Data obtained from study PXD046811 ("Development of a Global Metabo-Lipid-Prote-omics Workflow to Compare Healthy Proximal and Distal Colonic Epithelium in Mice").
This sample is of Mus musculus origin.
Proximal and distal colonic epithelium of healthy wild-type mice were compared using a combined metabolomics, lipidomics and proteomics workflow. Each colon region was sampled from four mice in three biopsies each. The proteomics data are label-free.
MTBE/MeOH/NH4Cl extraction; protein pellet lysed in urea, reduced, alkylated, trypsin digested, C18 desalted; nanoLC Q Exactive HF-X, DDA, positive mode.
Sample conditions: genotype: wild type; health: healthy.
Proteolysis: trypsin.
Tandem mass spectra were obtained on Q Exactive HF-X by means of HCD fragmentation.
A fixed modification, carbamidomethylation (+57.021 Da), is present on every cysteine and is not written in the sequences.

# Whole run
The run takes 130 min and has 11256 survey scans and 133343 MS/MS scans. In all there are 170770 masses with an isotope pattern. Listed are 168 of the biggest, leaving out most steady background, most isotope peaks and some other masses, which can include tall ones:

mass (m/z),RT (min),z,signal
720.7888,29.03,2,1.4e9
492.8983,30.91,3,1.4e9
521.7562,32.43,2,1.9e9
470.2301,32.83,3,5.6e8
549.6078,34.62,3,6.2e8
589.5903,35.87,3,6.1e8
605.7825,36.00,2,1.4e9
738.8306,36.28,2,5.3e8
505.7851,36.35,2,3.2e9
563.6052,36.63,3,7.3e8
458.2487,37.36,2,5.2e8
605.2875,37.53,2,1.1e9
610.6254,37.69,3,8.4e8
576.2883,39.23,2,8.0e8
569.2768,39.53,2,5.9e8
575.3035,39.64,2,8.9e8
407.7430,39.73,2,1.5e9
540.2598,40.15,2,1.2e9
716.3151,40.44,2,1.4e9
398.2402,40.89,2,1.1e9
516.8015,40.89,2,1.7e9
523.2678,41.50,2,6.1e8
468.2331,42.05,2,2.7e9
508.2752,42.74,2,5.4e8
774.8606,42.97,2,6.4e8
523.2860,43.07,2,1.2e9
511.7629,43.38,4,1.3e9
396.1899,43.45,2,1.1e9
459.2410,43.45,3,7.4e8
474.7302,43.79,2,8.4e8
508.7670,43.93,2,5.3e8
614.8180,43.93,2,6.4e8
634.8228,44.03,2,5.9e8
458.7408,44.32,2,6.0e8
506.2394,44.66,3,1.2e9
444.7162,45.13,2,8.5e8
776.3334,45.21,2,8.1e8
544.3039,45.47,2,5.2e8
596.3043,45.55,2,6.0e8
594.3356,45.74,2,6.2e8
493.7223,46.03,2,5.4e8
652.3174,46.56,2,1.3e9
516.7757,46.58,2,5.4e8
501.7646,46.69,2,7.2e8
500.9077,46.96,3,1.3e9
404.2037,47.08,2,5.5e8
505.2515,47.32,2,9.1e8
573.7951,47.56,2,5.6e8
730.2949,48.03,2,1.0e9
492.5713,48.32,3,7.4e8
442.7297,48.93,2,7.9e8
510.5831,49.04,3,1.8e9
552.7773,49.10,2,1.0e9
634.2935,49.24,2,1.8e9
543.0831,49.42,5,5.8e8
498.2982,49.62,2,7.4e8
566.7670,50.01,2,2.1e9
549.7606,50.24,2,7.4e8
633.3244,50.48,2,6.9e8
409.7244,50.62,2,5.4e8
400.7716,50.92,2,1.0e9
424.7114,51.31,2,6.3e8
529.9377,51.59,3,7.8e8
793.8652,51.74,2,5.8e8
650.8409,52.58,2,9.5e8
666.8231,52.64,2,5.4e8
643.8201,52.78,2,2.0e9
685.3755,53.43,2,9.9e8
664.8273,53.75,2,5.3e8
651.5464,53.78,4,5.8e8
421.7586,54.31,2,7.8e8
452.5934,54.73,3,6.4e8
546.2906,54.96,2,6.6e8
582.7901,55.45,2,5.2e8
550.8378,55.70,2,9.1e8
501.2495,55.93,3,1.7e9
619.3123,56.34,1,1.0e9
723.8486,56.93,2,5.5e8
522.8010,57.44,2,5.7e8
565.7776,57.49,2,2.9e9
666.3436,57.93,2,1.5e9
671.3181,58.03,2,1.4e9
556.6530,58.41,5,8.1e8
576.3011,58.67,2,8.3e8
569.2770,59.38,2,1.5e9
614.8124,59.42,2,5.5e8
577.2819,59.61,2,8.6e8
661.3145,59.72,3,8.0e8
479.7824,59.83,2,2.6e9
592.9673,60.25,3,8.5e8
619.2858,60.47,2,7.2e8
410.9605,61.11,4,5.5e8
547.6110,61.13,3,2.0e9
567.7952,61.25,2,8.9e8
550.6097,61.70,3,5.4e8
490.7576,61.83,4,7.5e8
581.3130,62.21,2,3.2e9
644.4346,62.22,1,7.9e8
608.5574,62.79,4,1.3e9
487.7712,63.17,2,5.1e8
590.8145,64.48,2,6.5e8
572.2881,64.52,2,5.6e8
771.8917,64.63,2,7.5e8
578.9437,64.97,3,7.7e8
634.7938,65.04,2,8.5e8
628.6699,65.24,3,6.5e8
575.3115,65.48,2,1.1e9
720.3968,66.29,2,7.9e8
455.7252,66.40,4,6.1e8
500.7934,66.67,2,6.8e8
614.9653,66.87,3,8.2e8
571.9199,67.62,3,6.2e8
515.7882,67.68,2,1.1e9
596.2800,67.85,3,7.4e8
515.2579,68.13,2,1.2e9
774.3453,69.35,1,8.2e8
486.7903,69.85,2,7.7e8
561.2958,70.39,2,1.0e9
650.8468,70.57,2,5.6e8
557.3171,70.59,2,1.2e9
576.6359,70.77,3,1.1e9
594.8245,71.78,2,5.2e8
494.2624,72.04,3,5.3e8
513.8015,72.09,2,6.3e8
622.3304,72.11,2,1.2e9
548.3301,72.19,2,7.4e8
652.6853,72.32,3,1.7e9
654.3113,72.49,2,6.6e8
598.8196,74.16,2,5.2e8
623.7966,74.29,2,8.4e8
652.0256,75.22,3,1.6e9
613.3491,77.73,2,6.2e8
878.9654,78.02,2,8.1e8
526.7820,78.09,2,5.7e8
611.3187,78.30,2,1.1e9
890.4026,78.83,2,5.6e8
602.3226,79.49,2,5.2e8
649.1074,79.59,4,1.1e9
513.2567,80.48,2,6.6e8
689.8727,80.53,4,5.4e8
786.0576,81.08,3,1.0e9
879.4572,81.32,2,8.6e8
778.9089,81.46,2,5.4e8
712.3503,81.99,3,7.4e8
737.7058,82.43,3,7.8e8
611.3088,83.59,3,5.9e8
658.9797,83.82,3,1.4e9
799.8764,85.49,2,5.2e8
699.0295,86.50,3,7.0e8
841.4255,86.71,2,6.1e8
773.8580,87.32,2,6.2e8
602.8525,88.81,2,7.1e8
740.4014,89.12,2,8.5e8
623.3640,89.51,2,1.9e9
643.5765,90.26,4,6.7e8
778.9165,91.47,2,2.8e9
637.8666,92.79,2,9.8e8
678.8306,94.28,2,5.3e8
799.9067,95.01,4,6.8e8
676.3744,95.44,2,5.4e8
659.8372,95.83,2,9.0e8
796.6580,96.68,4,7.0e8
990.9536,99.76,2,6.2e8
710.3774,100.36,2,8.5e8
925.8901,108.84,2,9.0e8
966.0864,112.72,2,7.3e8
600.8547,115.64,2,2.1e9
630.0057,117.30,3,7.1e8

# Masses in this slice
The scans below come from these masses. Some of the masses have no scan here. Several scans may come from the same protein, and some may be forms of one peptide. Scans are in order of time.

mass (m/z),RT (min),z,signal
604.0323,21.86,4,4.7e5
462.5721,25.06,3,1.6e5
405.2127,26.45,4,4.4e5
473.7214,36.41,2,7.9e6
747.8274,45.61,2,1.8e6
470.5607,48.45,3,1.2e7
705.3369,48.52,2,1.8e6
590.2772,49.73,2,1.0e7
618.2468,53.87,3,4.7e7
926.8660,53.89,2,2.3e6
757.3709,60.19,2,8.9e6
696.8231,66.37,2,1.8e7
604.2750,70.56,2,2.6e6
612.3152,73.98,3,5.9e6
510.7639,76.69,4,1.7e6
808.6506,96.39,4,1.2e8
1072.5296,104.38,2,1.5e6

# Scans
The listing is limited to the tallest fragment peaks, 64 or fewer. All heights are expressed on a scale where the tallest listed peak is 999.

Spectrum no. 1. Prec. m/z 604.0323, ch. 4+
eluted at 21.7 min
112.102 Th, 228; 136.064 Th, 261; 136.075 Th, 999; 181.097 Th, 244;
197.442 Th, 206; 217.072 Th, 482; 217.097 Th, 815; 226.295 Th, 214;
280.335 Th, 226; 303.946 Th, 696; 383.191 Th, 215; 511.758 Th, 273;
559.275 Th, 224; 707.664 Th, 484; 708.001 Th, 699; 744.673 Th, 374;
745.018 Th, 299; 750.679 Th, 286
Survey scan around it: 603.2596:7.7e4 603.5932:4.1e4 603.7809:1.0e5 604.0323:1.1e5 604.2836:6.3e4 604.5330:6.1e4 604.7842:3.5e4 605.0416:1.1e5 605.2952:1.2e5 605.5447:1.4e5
Putative IDs: not identified

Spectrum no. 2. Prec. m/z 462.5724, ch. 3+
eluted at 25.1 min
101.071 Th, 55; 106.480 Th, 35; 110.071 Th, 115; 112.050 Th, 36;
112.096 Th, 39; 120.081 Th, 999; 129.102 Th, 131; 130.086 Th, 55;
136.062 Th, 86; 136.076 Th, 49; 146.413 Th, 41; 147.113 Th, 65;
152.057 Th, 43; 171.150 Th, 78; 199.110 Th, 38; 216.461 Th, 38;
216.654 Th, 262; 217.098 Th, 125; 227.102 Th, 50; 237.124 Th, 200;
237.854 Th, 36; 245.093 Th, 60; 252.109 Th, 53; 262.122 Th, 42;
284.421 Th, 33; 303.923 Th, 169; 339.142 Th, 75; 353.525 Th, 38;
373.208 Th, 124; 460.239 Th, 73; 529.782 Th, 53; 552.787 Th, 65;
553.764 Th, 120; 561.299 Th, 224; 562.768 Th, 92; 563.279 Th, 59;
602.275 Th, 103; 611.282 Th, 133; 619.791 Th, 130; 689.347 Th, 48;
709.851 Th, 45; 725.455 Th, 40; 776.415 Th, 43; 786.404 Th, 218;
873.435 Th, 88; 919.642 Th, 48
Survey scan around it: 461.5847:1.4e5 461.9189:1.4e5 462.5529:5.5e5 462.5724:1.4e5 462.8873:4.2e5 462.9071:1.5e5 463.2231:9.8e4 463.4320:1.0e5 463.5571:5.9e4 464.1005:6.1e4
Putative IDs: no peptide assigned

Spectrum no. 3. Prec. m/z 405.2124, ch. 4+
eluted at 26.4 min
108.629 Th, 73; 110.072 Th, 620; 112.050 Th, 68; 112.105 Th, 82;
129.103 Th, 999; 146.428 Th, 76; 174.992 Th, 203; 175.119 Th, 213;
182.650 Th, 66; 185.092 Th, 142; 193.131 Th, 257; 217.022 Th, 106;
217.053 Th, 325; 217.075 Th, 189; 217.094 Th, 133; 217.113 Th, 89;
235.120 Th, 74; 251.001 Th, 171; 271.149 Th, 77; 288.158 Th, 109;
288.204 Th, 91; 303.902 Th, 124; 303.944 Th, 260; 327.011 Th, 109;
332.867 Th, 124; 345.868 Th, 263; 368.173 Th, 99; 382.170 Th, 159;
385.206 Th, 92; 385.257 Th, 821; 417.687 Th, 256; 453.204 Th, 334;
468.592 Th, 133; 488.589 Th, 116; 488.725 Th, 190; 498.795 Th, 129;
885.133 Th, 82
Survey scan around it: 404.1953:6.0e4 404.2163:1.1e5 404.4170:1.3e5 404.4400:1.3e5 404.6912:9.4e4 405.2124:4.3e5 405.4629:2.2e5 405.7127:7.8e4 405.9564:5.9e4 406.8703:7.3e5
Putative IDs: {"HQLSHCAAAEKPLR": "99%"}
Identified fragments: 175.119 = y1, 288.204 = y2, 385.257 = y3, 193.131 = y3++, 382.170 = b6++, 417.687 = b7++, 453.204 = b8++, 488.725 = b9++, 110.072 = immonium H

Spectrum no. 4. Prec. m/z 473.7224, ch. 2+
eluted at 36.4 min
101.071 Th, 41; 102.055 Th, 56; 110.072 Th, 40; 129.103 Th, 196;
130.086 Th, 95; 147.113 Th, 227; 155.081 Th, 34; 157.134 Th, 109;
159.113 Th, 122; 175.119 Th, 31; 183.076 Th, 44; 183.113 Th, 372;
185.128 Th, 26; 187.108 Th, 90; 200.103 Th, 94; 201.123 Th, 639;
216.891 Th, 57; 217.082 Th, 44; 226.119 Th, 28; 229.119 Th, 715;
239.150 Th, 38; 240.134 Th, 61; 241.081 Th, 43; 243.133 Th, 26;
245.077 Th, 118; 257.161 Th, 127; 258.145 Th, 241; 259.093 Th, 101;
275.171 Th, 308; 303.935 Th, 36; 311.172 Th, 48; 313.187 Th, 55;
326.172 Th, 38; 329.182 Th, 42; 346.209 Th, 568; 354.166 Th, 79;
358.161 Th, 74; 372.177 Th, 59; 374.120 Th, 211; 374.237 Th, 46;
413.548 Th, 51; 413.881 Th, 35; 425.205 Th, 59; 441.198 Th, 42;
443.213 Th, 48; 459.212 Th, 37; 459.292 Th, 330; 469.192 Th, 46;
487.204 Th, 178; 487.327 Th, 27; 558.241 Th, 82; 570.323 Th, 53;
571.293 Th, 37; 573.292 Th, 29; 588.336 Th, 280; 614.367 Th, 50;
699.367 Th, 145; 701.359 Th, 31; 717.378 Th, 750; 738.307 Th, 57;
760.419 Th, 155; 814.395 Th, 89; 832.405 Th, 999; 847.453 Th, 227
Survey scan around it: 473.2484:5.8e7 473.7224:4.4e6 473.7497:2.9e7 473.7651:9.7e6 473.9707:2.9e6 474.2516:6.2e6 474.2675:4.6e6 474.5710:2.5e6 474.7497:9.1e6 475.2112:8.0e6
Putative IDs: no confident match

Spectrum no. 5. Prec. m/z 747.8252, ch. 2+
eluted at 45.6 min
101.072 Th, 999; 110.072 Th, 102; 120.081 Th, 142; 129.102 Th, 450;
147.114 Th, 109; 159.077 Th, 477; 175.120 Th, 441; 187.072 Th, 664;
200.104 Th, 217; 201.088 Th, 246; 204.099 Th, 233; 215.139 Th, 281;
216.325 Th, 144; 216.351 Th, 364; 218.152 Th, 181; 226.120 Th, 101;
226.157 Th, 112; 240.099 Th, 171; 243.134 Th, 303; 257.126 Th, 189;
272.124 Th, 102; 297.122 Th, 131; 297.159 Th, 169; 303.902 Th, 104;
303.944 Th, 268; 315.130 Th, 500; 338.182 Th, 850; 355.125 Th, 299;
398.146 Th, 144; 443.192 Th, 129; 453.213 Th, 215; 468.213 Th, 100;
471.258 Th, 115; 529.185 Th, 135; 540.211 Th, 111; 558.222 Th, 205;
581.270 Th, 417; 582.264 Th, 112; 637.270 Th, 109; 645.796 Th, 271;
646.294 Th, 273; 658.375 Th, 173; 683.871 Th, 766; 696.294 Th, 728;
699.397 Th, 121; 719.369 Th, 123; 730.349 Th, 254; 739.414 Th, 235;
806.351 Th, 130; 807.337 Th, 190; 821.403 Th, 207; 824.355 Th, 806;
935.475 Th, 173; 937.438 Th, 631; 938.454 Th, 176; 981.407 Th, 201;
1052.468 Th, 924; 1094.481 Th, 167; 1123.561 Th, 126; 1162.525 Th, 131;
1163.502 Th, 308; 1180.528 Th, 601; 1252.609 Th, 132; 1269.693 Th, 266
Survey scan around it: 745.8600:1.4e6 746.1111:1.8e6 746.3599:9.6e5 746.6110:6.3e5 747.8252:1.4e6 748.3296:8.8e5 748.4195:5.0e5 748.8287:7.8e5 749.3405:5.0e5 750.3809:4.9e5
Putative IDs: {"DAQQDLQDQDYR": "99%"}
Identified fragments: 175.120 = y1, 338.182 = y2, 453.213 = y3, 581.270 = y4, 696.294 = y5, 824.355 = y6, 937.438 = y7, 1052.468 = y8, 1180.528 = y9, 187.072 = b2, 315.130 = b3, 443.192 = b4, 558.222 = b5, 806.351 = y6-H2O, 807.337 = y6-NH3, 1162.525 = y9-H2O, 1163.502 = y9-NH3, 645.796 = y10-H2O++, 297.122 = b3-H2O, 540.211 = b5-H2O, 159.077 = a2, 200.104 = int. AQ, 257.126 = int. QQ, 101.072 = immonium Q, 646.294 = y10-H2O++ isotope

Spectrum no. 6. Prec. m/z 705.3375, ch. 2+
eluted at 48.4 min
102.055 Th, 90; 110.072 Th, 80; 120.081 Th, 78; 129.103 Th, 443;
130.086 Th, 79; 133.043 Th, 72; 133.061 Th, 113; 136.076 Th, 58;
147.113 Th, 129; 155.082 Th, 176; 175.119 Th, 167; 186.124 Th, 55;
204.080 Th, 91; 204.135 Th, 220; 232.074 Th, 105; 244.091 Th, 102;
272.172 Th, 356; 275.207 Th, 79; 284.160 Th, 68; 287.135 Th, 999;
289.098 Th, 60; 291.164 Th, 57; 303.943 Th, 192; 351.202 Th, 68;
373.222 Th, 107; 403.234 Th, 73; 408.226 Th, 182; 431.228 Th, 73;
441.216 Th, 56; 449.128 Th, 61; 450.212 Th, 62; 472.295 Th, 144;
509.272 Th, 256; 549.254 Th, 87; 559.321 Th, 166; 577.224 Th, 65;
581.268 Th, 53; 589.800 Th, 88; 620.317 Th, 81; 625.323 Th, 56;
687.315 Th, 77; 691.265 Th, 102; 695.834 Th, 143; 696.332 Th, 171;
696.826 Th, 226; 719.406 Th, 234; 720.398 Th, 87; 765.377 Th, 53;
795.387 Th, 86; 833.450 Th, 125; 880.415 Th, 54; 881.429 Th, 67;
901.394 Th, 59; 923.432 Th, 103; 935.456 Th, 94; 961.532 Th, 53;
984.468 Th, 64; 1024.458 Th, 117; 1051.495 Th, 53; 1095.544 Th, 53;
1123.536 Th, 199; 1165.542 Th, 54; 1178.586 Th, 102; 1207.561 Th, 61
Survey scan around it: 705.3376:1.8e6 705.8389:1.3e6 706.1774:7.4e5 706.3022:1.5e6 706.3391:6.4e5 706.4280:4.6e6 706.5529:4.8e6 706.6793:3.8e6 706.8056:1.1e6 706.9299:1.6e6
Putative IDs: {"CAGCKNPITGFGK": "99%"}
Identified fragments: 147.113 = y1, 204.135 = y2, 351.202 = y3, 408.226 = y4, 509.272 = y5, 719.406 = y7, 833.450 = y8, 961.532 = y9, 1178.586 = y11, 589.800 = y11++, 625.323 = y12++, 232.074 = b2, 289.098 = b3, 449.128 = b4, 577.224 = b5, 691.265 = b6, 901.394 = b8, 129.103 = y1-H2O, 130.086 = y1-NH3, 186.124 = y2-H2O, 133.043 = a1, 204.080 = a2, 696.332 = parent-H2O++, 696.826 = parent-NH3++, 120.081 = immonium F

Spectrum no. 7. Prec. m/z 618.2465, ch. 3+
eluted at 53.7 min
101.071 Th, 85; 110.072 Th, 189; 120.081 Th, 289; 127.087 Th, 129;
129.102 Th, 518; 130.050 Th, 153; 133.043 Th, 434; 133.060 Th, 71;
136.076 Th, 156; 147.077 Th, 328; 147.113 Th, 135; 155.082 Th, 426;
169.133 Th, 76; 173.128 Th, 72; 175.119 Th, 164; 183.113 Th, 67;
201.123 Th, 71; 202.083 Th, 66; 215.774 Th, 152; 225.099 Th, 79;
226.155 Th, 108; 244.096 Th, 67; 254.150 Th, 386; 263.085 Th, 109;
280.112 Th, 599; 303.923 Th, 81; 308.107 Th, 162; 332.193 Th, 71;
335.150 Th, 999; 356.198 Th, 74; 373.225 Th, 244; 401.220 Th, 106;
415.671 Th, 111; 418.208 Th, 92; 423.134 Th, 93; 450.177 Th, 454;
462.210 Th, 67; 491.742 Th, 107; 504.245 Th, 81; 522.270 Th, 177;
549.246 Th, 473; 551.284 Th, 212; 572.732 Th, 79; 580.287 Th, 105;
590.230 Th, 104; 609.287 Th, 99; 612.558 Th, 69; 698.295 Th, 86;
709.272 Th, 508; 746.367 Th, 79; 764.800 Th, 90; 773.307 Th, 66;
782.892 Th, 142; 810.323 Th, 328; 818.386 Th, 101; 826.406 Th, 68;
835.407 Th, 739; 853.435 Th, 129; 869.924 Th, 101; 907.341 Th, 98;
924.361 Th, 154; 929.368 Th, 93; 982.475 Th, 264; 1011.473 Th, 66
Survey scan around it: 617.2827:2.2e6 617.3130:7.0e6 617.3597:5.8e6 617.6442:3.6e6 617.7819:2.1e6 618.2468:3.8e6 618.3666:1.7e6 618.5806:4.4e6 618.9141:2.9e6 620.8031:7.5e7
Putative IDs: {"CFDKFCANTCVDCR": "99%"}
Identified fragments: 175.119 = y1, 335.150 = y2, 450.177 = y3, 549.246 = y4, 709.272 = y5, 810.323 = y6, 924.361 = y7, 308.107 = b2, 423.134 = b3, 698.295 = b5, 929.368 = b7, 572.732 = b9++, 907.341 = y7-NH3, 764.800 = y12-NH3++, 133.043 = a1, 280.112 = a2, 120.081 = immonium F

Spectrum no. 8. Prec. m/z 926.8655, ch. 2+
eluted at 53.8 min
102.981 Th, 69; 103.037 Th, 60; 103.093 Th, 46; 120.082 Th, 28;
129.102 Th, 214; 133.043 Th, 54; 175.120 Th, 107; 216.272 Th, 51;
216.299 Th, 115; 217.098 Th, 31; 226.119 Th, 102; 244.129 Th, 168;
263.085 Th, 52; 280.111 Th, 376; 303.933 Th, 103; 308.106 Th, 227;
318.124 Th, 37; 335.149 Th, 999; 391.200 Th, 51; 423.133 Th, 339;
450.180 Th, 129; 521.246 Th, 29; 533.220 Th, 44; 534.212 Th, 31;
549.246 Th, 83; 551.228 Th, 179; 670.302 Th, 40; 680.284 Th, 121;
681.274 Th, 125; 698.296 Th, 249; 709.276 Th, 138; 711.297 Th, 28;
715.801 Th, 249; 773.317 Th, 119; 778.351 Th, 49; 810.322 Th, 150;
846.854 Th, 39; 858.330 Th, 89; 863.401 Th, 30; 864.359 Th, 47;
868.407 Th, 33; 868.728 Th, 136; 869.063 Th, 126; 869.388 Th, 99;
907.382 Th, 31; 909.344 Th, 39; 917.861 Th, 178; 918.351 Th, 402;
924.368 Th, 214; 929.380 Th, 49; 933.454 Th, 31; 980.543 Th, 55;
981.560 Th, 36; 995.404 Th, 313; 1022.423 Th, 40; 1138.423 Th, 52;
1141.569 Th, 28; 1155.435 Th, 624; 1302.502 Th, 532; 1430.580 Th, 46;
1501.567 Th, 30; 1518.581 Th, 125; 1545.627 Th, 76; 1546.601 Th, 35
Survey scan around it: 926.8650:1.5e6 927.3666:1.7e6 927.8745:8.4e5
Same neutral mass as scan 7, in a different charge state and at about the same time. Recurring here: that scan's b5, y1, y2, y3, y4, y5, y6 and y7.
Putative IDs: {"CFDKFCANTCVDCR": "99%"}
Identified fragments: 175.120 = y1, 335.149 = y2, 450.180 = y3, 549.246 = y4, 709.276 = y5, 810.322 = y6, 924.368 = y7, 995.404 = y8, 1155.435 = y9, 1302.502 = y10, 715.801 = y11++, 1545.627 = y12, 773.317 = y12++, 846.854 = y13++, 308.106 = b2, 423.133 = b3, 551.228 = b4, 698.296 = b5, 858.330 = b6, 1518.581 = b12, 318.124 = y2-NH3, 533.220 = b4-H2O, 680.284 = b5-H2O, 681.274 = b5-NH3, 1501.567 = b12-NH3, 133.043 = a1, 280.111 = a2, 670.302 = a5, 917.861 = parent-H2O++, 918.351 = parent-NH3++, 244.129 = int. DK, 391.200 = int. FDK, 120.082 = immonium F

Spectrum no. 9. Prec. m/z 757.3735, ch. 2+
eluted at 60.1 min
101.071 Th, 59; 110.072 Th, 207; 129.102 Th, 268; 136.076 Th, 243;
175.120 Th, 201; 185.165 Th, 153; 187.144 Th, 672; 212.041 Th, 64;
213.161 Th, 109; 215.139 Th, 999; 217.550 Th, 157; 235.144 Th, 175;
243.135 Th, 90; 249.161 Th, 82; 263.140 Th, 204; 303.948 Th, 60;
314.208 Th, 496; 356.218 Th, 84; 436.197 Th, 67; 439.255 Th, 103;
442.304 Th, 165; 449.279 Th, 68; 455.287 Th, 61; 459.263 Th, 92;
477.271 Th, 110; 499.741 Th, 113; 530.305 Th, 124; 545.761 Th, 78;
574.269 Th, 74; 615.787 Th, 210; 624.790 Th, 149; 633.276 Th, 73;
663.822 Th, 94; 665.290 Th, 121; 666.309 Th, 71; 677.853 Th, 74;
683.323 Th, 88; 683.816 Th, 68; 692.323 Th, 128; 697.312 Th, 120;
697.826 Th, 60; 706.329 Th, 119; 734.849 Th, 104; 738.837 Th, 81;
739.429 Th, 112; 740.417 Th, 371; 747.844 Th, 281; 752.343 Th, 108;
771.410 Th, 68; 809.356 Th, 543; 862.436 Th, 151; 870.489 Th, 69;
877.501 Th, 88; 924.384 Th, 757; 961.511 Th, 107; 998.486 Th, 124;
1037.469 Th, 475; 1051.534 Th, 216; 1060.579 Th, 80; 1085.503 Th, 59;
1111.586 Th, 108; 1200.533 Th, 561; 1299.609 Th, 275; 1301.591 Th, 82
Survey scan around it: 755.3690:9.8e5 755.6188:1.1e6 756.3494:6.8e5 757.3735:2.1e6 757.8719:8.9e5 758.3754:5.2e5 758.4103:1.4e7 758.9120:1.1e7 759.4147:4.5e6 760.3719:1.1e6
Putative IDs: {"TIVYLDGSTQTCR": "99%"}
Identified fragments: 175.120 = y1, 436.197 = y3, 752.343 = y6, 809.356 = y7, 924.384 = y8, 1037.469 = y9, 1200.533 = y10, 1299.609 = y11, 215.139 = b2, 314.208 = b3, 477.271 = b4, 459.263 = b4-H2O, 187.144 = a2, 449.279 = a4, 185.165 = int. IV-CO, 213.161 = int. IV, 235.144 = int. VY-CO, 263.140 = int. VY, 101.071 = immonium Q, 136.076 = immonium Y

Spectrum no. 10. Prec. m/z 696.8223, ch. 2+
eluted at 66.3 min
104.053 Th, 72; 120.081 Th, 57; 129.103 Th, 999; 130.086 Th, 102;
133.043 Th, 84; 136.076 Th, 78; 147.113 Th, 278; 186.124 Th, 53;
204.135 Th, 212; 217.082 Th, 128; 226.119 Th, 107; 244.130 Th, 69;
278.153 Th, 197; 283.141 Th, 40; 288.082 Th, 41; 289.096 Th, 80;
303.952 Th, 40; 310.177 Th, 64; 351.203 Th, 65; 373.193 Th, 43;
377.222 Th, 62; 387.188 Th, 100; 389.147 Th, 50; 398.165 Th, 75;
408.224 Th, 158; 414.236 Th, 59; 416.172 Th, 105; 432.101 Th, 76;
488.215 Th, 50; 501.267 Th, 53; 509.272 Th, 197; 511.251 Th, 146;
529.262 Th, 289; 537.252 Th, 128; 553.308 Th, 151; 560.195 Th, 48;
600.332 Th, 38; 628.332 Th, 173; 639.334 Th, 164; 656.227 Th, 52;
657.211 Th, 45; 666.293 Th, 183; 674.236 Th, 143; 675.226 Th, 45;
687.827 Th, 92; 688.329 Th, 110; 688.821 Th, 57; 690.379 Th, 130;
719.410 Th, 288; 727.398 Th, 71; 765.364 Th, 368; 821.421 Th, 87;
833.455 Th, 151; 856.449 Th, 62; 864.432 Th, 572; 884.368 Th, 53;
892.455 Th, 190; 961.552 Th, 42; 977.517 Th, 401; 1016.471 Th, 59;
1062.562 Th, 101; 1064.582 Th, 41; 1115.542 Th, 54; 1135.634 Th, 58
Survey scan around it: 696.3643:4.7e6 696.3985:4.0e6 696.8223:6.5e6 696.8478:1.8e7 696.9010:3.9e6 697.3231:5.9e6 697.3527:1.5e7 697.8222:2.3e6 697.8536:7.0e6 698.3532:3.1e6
Putative IDs: unknown

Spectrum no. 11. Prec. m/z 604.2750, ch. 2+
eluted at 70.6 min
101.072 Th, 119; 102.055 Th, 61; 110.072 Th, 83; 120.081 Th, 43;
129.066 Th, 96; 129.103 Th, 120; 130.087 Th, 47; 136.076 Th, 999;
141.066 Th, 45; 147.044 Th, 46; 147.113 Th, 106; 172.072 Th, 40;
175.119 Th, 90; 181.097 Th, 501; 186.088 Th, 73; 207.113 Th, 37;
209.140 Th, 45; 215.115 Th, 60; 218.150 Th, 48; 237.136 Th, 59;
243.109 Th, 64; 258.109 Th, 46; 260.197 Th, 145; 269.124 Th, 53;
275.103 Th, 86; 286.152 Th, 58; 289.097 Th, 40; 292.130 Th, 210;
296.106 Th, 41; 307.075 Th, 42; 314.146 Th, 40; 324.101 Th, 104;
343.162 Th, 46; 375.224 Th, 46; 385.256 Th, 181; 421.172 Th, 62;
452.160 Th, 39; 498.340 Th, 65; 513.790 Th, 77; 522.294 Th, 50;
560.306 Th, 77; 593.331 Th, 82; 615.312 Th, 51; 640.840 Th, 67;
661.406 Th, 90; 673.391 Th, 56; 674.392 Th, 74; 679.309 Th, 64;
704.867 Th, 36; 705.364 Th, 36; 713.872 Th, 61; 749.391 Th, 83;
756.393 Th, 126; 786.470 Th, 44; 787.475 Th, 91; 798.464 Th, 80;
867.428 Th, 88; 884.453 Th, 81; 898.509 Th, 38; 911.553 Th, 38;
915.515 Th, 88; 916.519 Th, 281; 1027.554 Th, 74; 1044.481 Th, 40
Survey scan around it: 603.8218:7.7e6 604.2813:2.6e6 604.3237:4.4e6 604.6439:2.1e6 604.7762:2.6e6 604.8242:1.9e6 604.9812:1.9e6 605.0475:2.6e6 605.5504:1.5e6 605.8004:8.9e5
Putative IDs: {"YCQYAFDLK": "99%"}
Identified fragments: 147.113 = y1, 260.197 = y2, 375.224 = y3, 522.294 = y4, 593.331 = y5, 756.393 = y6, 884.453 = y7, 1044.481 = y8, 324.101 = b2, 452.160 = b3, 129.103 = y1-H2O, 130.087 = y1-NH3, 867.428 = y7-NH3, 296.106 = a2, 101.072 = immonium Q, 120.081 = immonium F, 136.076 = immonium Y
Likely co-fragmented peptide: YQELINDIAK [z=2] - 218.150 = y2, 292.130 = b2, 421.172 = b3, 560.306 = y5, 673.391 = y6, 786.470 = y7, 915.515 = y8

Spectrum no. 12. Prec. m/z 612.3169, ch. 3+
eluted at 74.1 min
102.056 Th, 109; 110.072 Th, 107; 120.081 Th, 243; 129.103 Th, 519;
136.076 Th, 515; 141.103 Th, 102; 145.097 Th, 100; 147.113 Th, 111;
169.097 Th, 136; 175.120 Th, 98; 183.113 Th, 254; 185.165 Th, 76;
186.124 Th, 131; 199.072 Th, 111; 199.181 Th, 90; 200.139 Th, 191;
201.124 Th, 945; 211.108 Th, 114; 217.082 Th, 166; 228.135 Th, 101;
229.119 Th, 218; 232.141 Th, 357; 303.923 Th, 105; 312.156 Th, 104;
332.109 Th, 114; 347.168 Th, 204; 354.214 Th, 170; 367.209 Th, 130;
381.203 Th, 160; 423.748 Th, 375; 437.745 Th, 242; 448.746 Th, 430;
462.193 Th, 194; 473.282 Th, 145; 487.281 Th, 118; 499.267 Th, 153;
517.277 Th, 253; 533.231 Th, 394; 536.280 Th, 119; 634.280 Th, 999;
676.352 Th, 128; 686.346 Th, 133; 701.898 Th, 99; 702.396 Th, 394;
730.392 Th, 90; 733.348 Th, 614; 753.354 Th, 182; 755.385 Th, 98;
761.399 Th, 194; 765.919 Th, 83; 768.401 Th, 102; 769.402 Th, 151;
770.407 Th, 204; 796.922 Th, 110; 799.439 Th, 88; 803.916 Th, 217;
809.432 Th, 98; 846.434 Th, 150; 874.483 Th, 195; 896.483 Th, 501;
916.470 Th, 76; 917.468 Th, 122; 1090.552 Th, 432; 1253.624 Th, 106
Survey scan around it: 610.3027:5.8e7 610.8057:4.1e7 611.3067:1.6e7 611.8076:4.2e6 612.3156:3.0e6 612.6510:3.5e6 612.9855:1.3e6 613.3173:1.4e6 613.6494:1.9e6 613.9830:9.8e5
Putative IDs: {"EVPAGKYPFIVTADDGR": "99%"}
Identified fragments: 175.120 = y1, 232.141 = y2, 347.168 = y3, 462.193 = y4, 533.231 = y5, 634.280 = y6, 733.348 = y7, 846.434 = y8, 1090.552 = y10, 1253.624 = y11, 755.385 = y14++, 803.916 = y15++, 536.280 = y15+++, 229.119 = b2, 211.108 = b2-H2O, 102.056 = a1, 201.124 = a2, 141.103 = int. PA-CO, 169.097 = int. PA, 186.124 = int. GK, 354.214 = int. PAGK, 517.277 = int. PAGKY, 120.081 = immonium F, 136.076 = immonium Y

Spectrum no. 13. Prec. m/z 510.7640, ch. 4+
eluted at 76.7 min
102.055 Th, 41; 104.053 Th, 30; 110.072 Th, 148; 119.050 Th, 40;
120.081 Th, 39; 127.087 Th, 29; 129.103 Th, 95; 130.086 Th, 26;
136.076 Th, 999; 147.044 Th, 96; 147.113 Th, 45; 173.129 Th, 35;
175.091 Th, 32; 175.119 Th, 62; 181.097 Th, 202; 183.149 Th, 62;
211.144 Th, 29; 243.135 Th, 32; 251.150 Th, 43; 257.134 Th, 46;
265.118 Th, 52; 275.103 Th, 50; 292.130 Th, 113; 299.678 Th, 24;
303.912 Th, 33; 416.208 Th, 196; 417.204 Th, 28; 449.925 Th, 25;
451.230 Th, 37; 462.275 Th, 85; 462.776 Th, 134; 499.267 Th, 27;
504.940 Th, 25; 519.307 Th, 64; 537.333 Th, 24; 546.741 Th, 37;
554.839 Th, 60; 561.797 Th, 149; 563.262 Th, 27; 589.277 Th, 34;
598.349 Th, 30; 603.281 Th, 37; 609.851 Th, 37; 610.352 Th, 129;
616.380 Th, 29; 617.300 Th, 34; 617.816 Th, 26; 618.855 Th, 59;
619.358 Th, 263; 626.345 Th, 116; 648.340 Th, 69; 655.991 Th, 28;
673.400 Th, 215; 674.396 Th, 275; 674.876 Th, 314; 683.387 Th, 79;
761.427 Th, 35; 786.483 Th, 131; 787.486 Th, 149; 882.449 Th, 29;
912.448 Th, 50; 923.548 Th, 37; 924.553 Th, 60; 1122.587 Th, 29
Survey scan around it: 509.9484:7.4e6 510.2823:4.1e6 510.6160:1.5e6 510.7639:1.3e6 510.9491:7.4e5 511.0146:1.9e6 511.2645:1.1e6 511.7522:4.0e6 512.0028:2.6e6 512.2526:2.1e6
Putative IDs: {"CRVPIYEPLEMDKVYK": "90%"}
Identified fragments: 147.113 = y1, 912.448 = y7, 1122.587 = y9, 561.797 = y9++, 416.208 = b3, 257.134 = b4++, 626.345 = b5, 129.103 = y1-H2O, 130.086 = y1-NH3, 598.349 = a5, 102.055 = immonium E, 104.053 = immonium M, 136.076 = immonium Y
Likely co-fragmented peptide: YQEALHLGSQLLR [z=3] - 175.119 = y1, 292.130 = b2, 616.380 = y5, 673.400 = y6, 786.483 = y7, 923.548 = y8

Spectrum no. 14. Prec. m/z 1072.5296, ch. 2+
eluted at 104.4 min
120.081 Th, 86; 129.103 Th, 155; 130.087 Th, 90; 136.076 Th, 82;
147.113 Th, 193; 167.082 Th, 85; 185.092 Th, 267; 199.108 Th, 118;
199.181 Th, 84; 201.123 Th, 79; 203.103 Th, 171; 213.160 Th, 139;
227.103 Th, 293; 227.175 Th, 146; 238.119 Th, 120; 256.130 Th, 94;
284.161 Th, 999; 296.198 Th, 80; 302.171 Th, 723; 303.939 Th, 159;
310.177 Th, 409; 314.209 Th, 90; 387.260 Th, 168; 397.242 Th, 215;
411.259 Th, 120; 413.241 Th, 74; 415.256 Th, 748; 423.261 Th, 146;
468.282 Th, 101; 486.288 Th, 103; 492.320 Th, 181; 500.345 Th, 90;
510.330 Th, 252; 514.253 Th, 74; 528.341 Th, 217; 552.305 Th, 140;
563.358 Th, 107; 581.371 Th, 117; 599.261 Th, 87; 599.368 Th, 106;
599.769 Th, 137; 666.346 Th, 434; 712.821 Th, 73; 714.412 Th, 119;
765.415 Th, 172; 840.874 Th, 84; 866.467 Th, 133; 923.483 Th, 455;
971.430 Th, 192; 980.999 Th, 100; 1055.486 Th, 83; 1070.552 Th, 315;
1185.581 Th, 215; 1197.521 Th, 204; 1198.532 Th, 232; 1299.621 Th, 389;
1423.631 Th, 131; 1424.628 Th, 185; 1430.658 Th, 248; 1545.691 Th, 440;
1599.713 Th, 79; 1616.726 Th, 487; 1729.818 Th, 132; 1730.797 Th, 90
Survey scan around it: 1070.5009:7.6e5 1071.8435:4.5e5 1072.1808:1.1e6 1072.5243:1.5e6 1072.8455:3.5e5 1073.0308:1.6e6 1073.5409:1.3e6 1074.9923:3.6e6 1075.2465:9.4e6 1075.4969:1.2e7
Putative IDs: {"TTVLLADMNDFGTVNEIYK": "99%"}
Identified fragments: 147.113 = y1, 310.177 = y2, 423.261 = y3, 552.305 = y4, 666.346 = y5, 765.415 = y6, 866.467 = y7, 923.483 = y8, 1070.552 = y9, 1185.581 = y10, 1299.621 = y11, 1430.658 = y12, 1545.691 = y13, 1616.726 = y14, 1729.818 = y15, 203.103 = b2, 302.171 = b3, 415.256 = b4, 528.341 = b5, 129.103 = y1-H2O, 130.087 = y1-NH3, 1599.713 = y14-NH3, 185.092 = b2-H2O, 284.161 = b3-H2O, 397.242 = b4-H2O, 510.330 = b5-H2O, 581.371 = b6-H2O, 387.260 = a4, 500.345 = a5, 199.181 = int. LL-CO, 201.123 = int. TV, 213.160 = int. VL, 227.175 = int. LL, 296.198 = int. TVL-H2O, 314.209 = int. TVL, 413.241 = int. LLAD, 120.081 = immonium F, 136.076 = immonium Y

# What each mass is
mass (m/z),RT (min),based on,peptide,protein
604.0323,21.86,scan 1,not assigned,-
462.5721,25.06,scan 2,not assigned,-
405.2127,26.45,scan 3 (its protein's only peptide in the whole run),HQLSHCAAAEKPLR,Znf319 (rests on one peptide)
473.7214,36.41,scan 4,not assigned,-
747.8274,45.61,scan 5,DAQQDLQDQDYR,Rbm6
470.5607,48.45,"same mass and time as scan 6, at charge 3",CAGCKNPITGFGK,Fhl1
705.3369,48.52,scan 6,CAGCKNPITGFGK,Fhl1
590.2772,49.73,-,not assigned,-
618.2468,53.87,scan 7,CFDKFCANTCVDCR,Fhl1
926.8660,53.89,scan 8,CFDKFCANTCVDCR,Fhl1
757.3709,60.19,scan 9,TIVYLDGSTQTCR,Nt5e
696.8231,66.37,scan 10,not assigned,-
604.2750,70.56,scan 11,YCQYAFDLK,Smad4
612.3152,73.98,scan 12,EVPAGKYPFIVTADDGR,Nt5e
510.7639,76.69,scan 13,CRVPIYEPLEMDKVYK,Nt5e
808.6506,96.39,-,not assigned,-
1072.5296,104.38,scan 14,TTVLLADMNDFGTVNEIYK,Rida

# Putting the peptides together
- Scans 6, 7 and 8: 2 peptides of Four and a half LIM domains protein 1 (Fhl1, P97447). These scans cover residues 31-44 and 221-233 of its 280 residues.
- Scans 9, 12 and 13: 3 peptides of 5'-nucleotidase (Nt5e, Q61503). These scans cover residues 259-275, 344-356 and 481-496 of its 576 residues.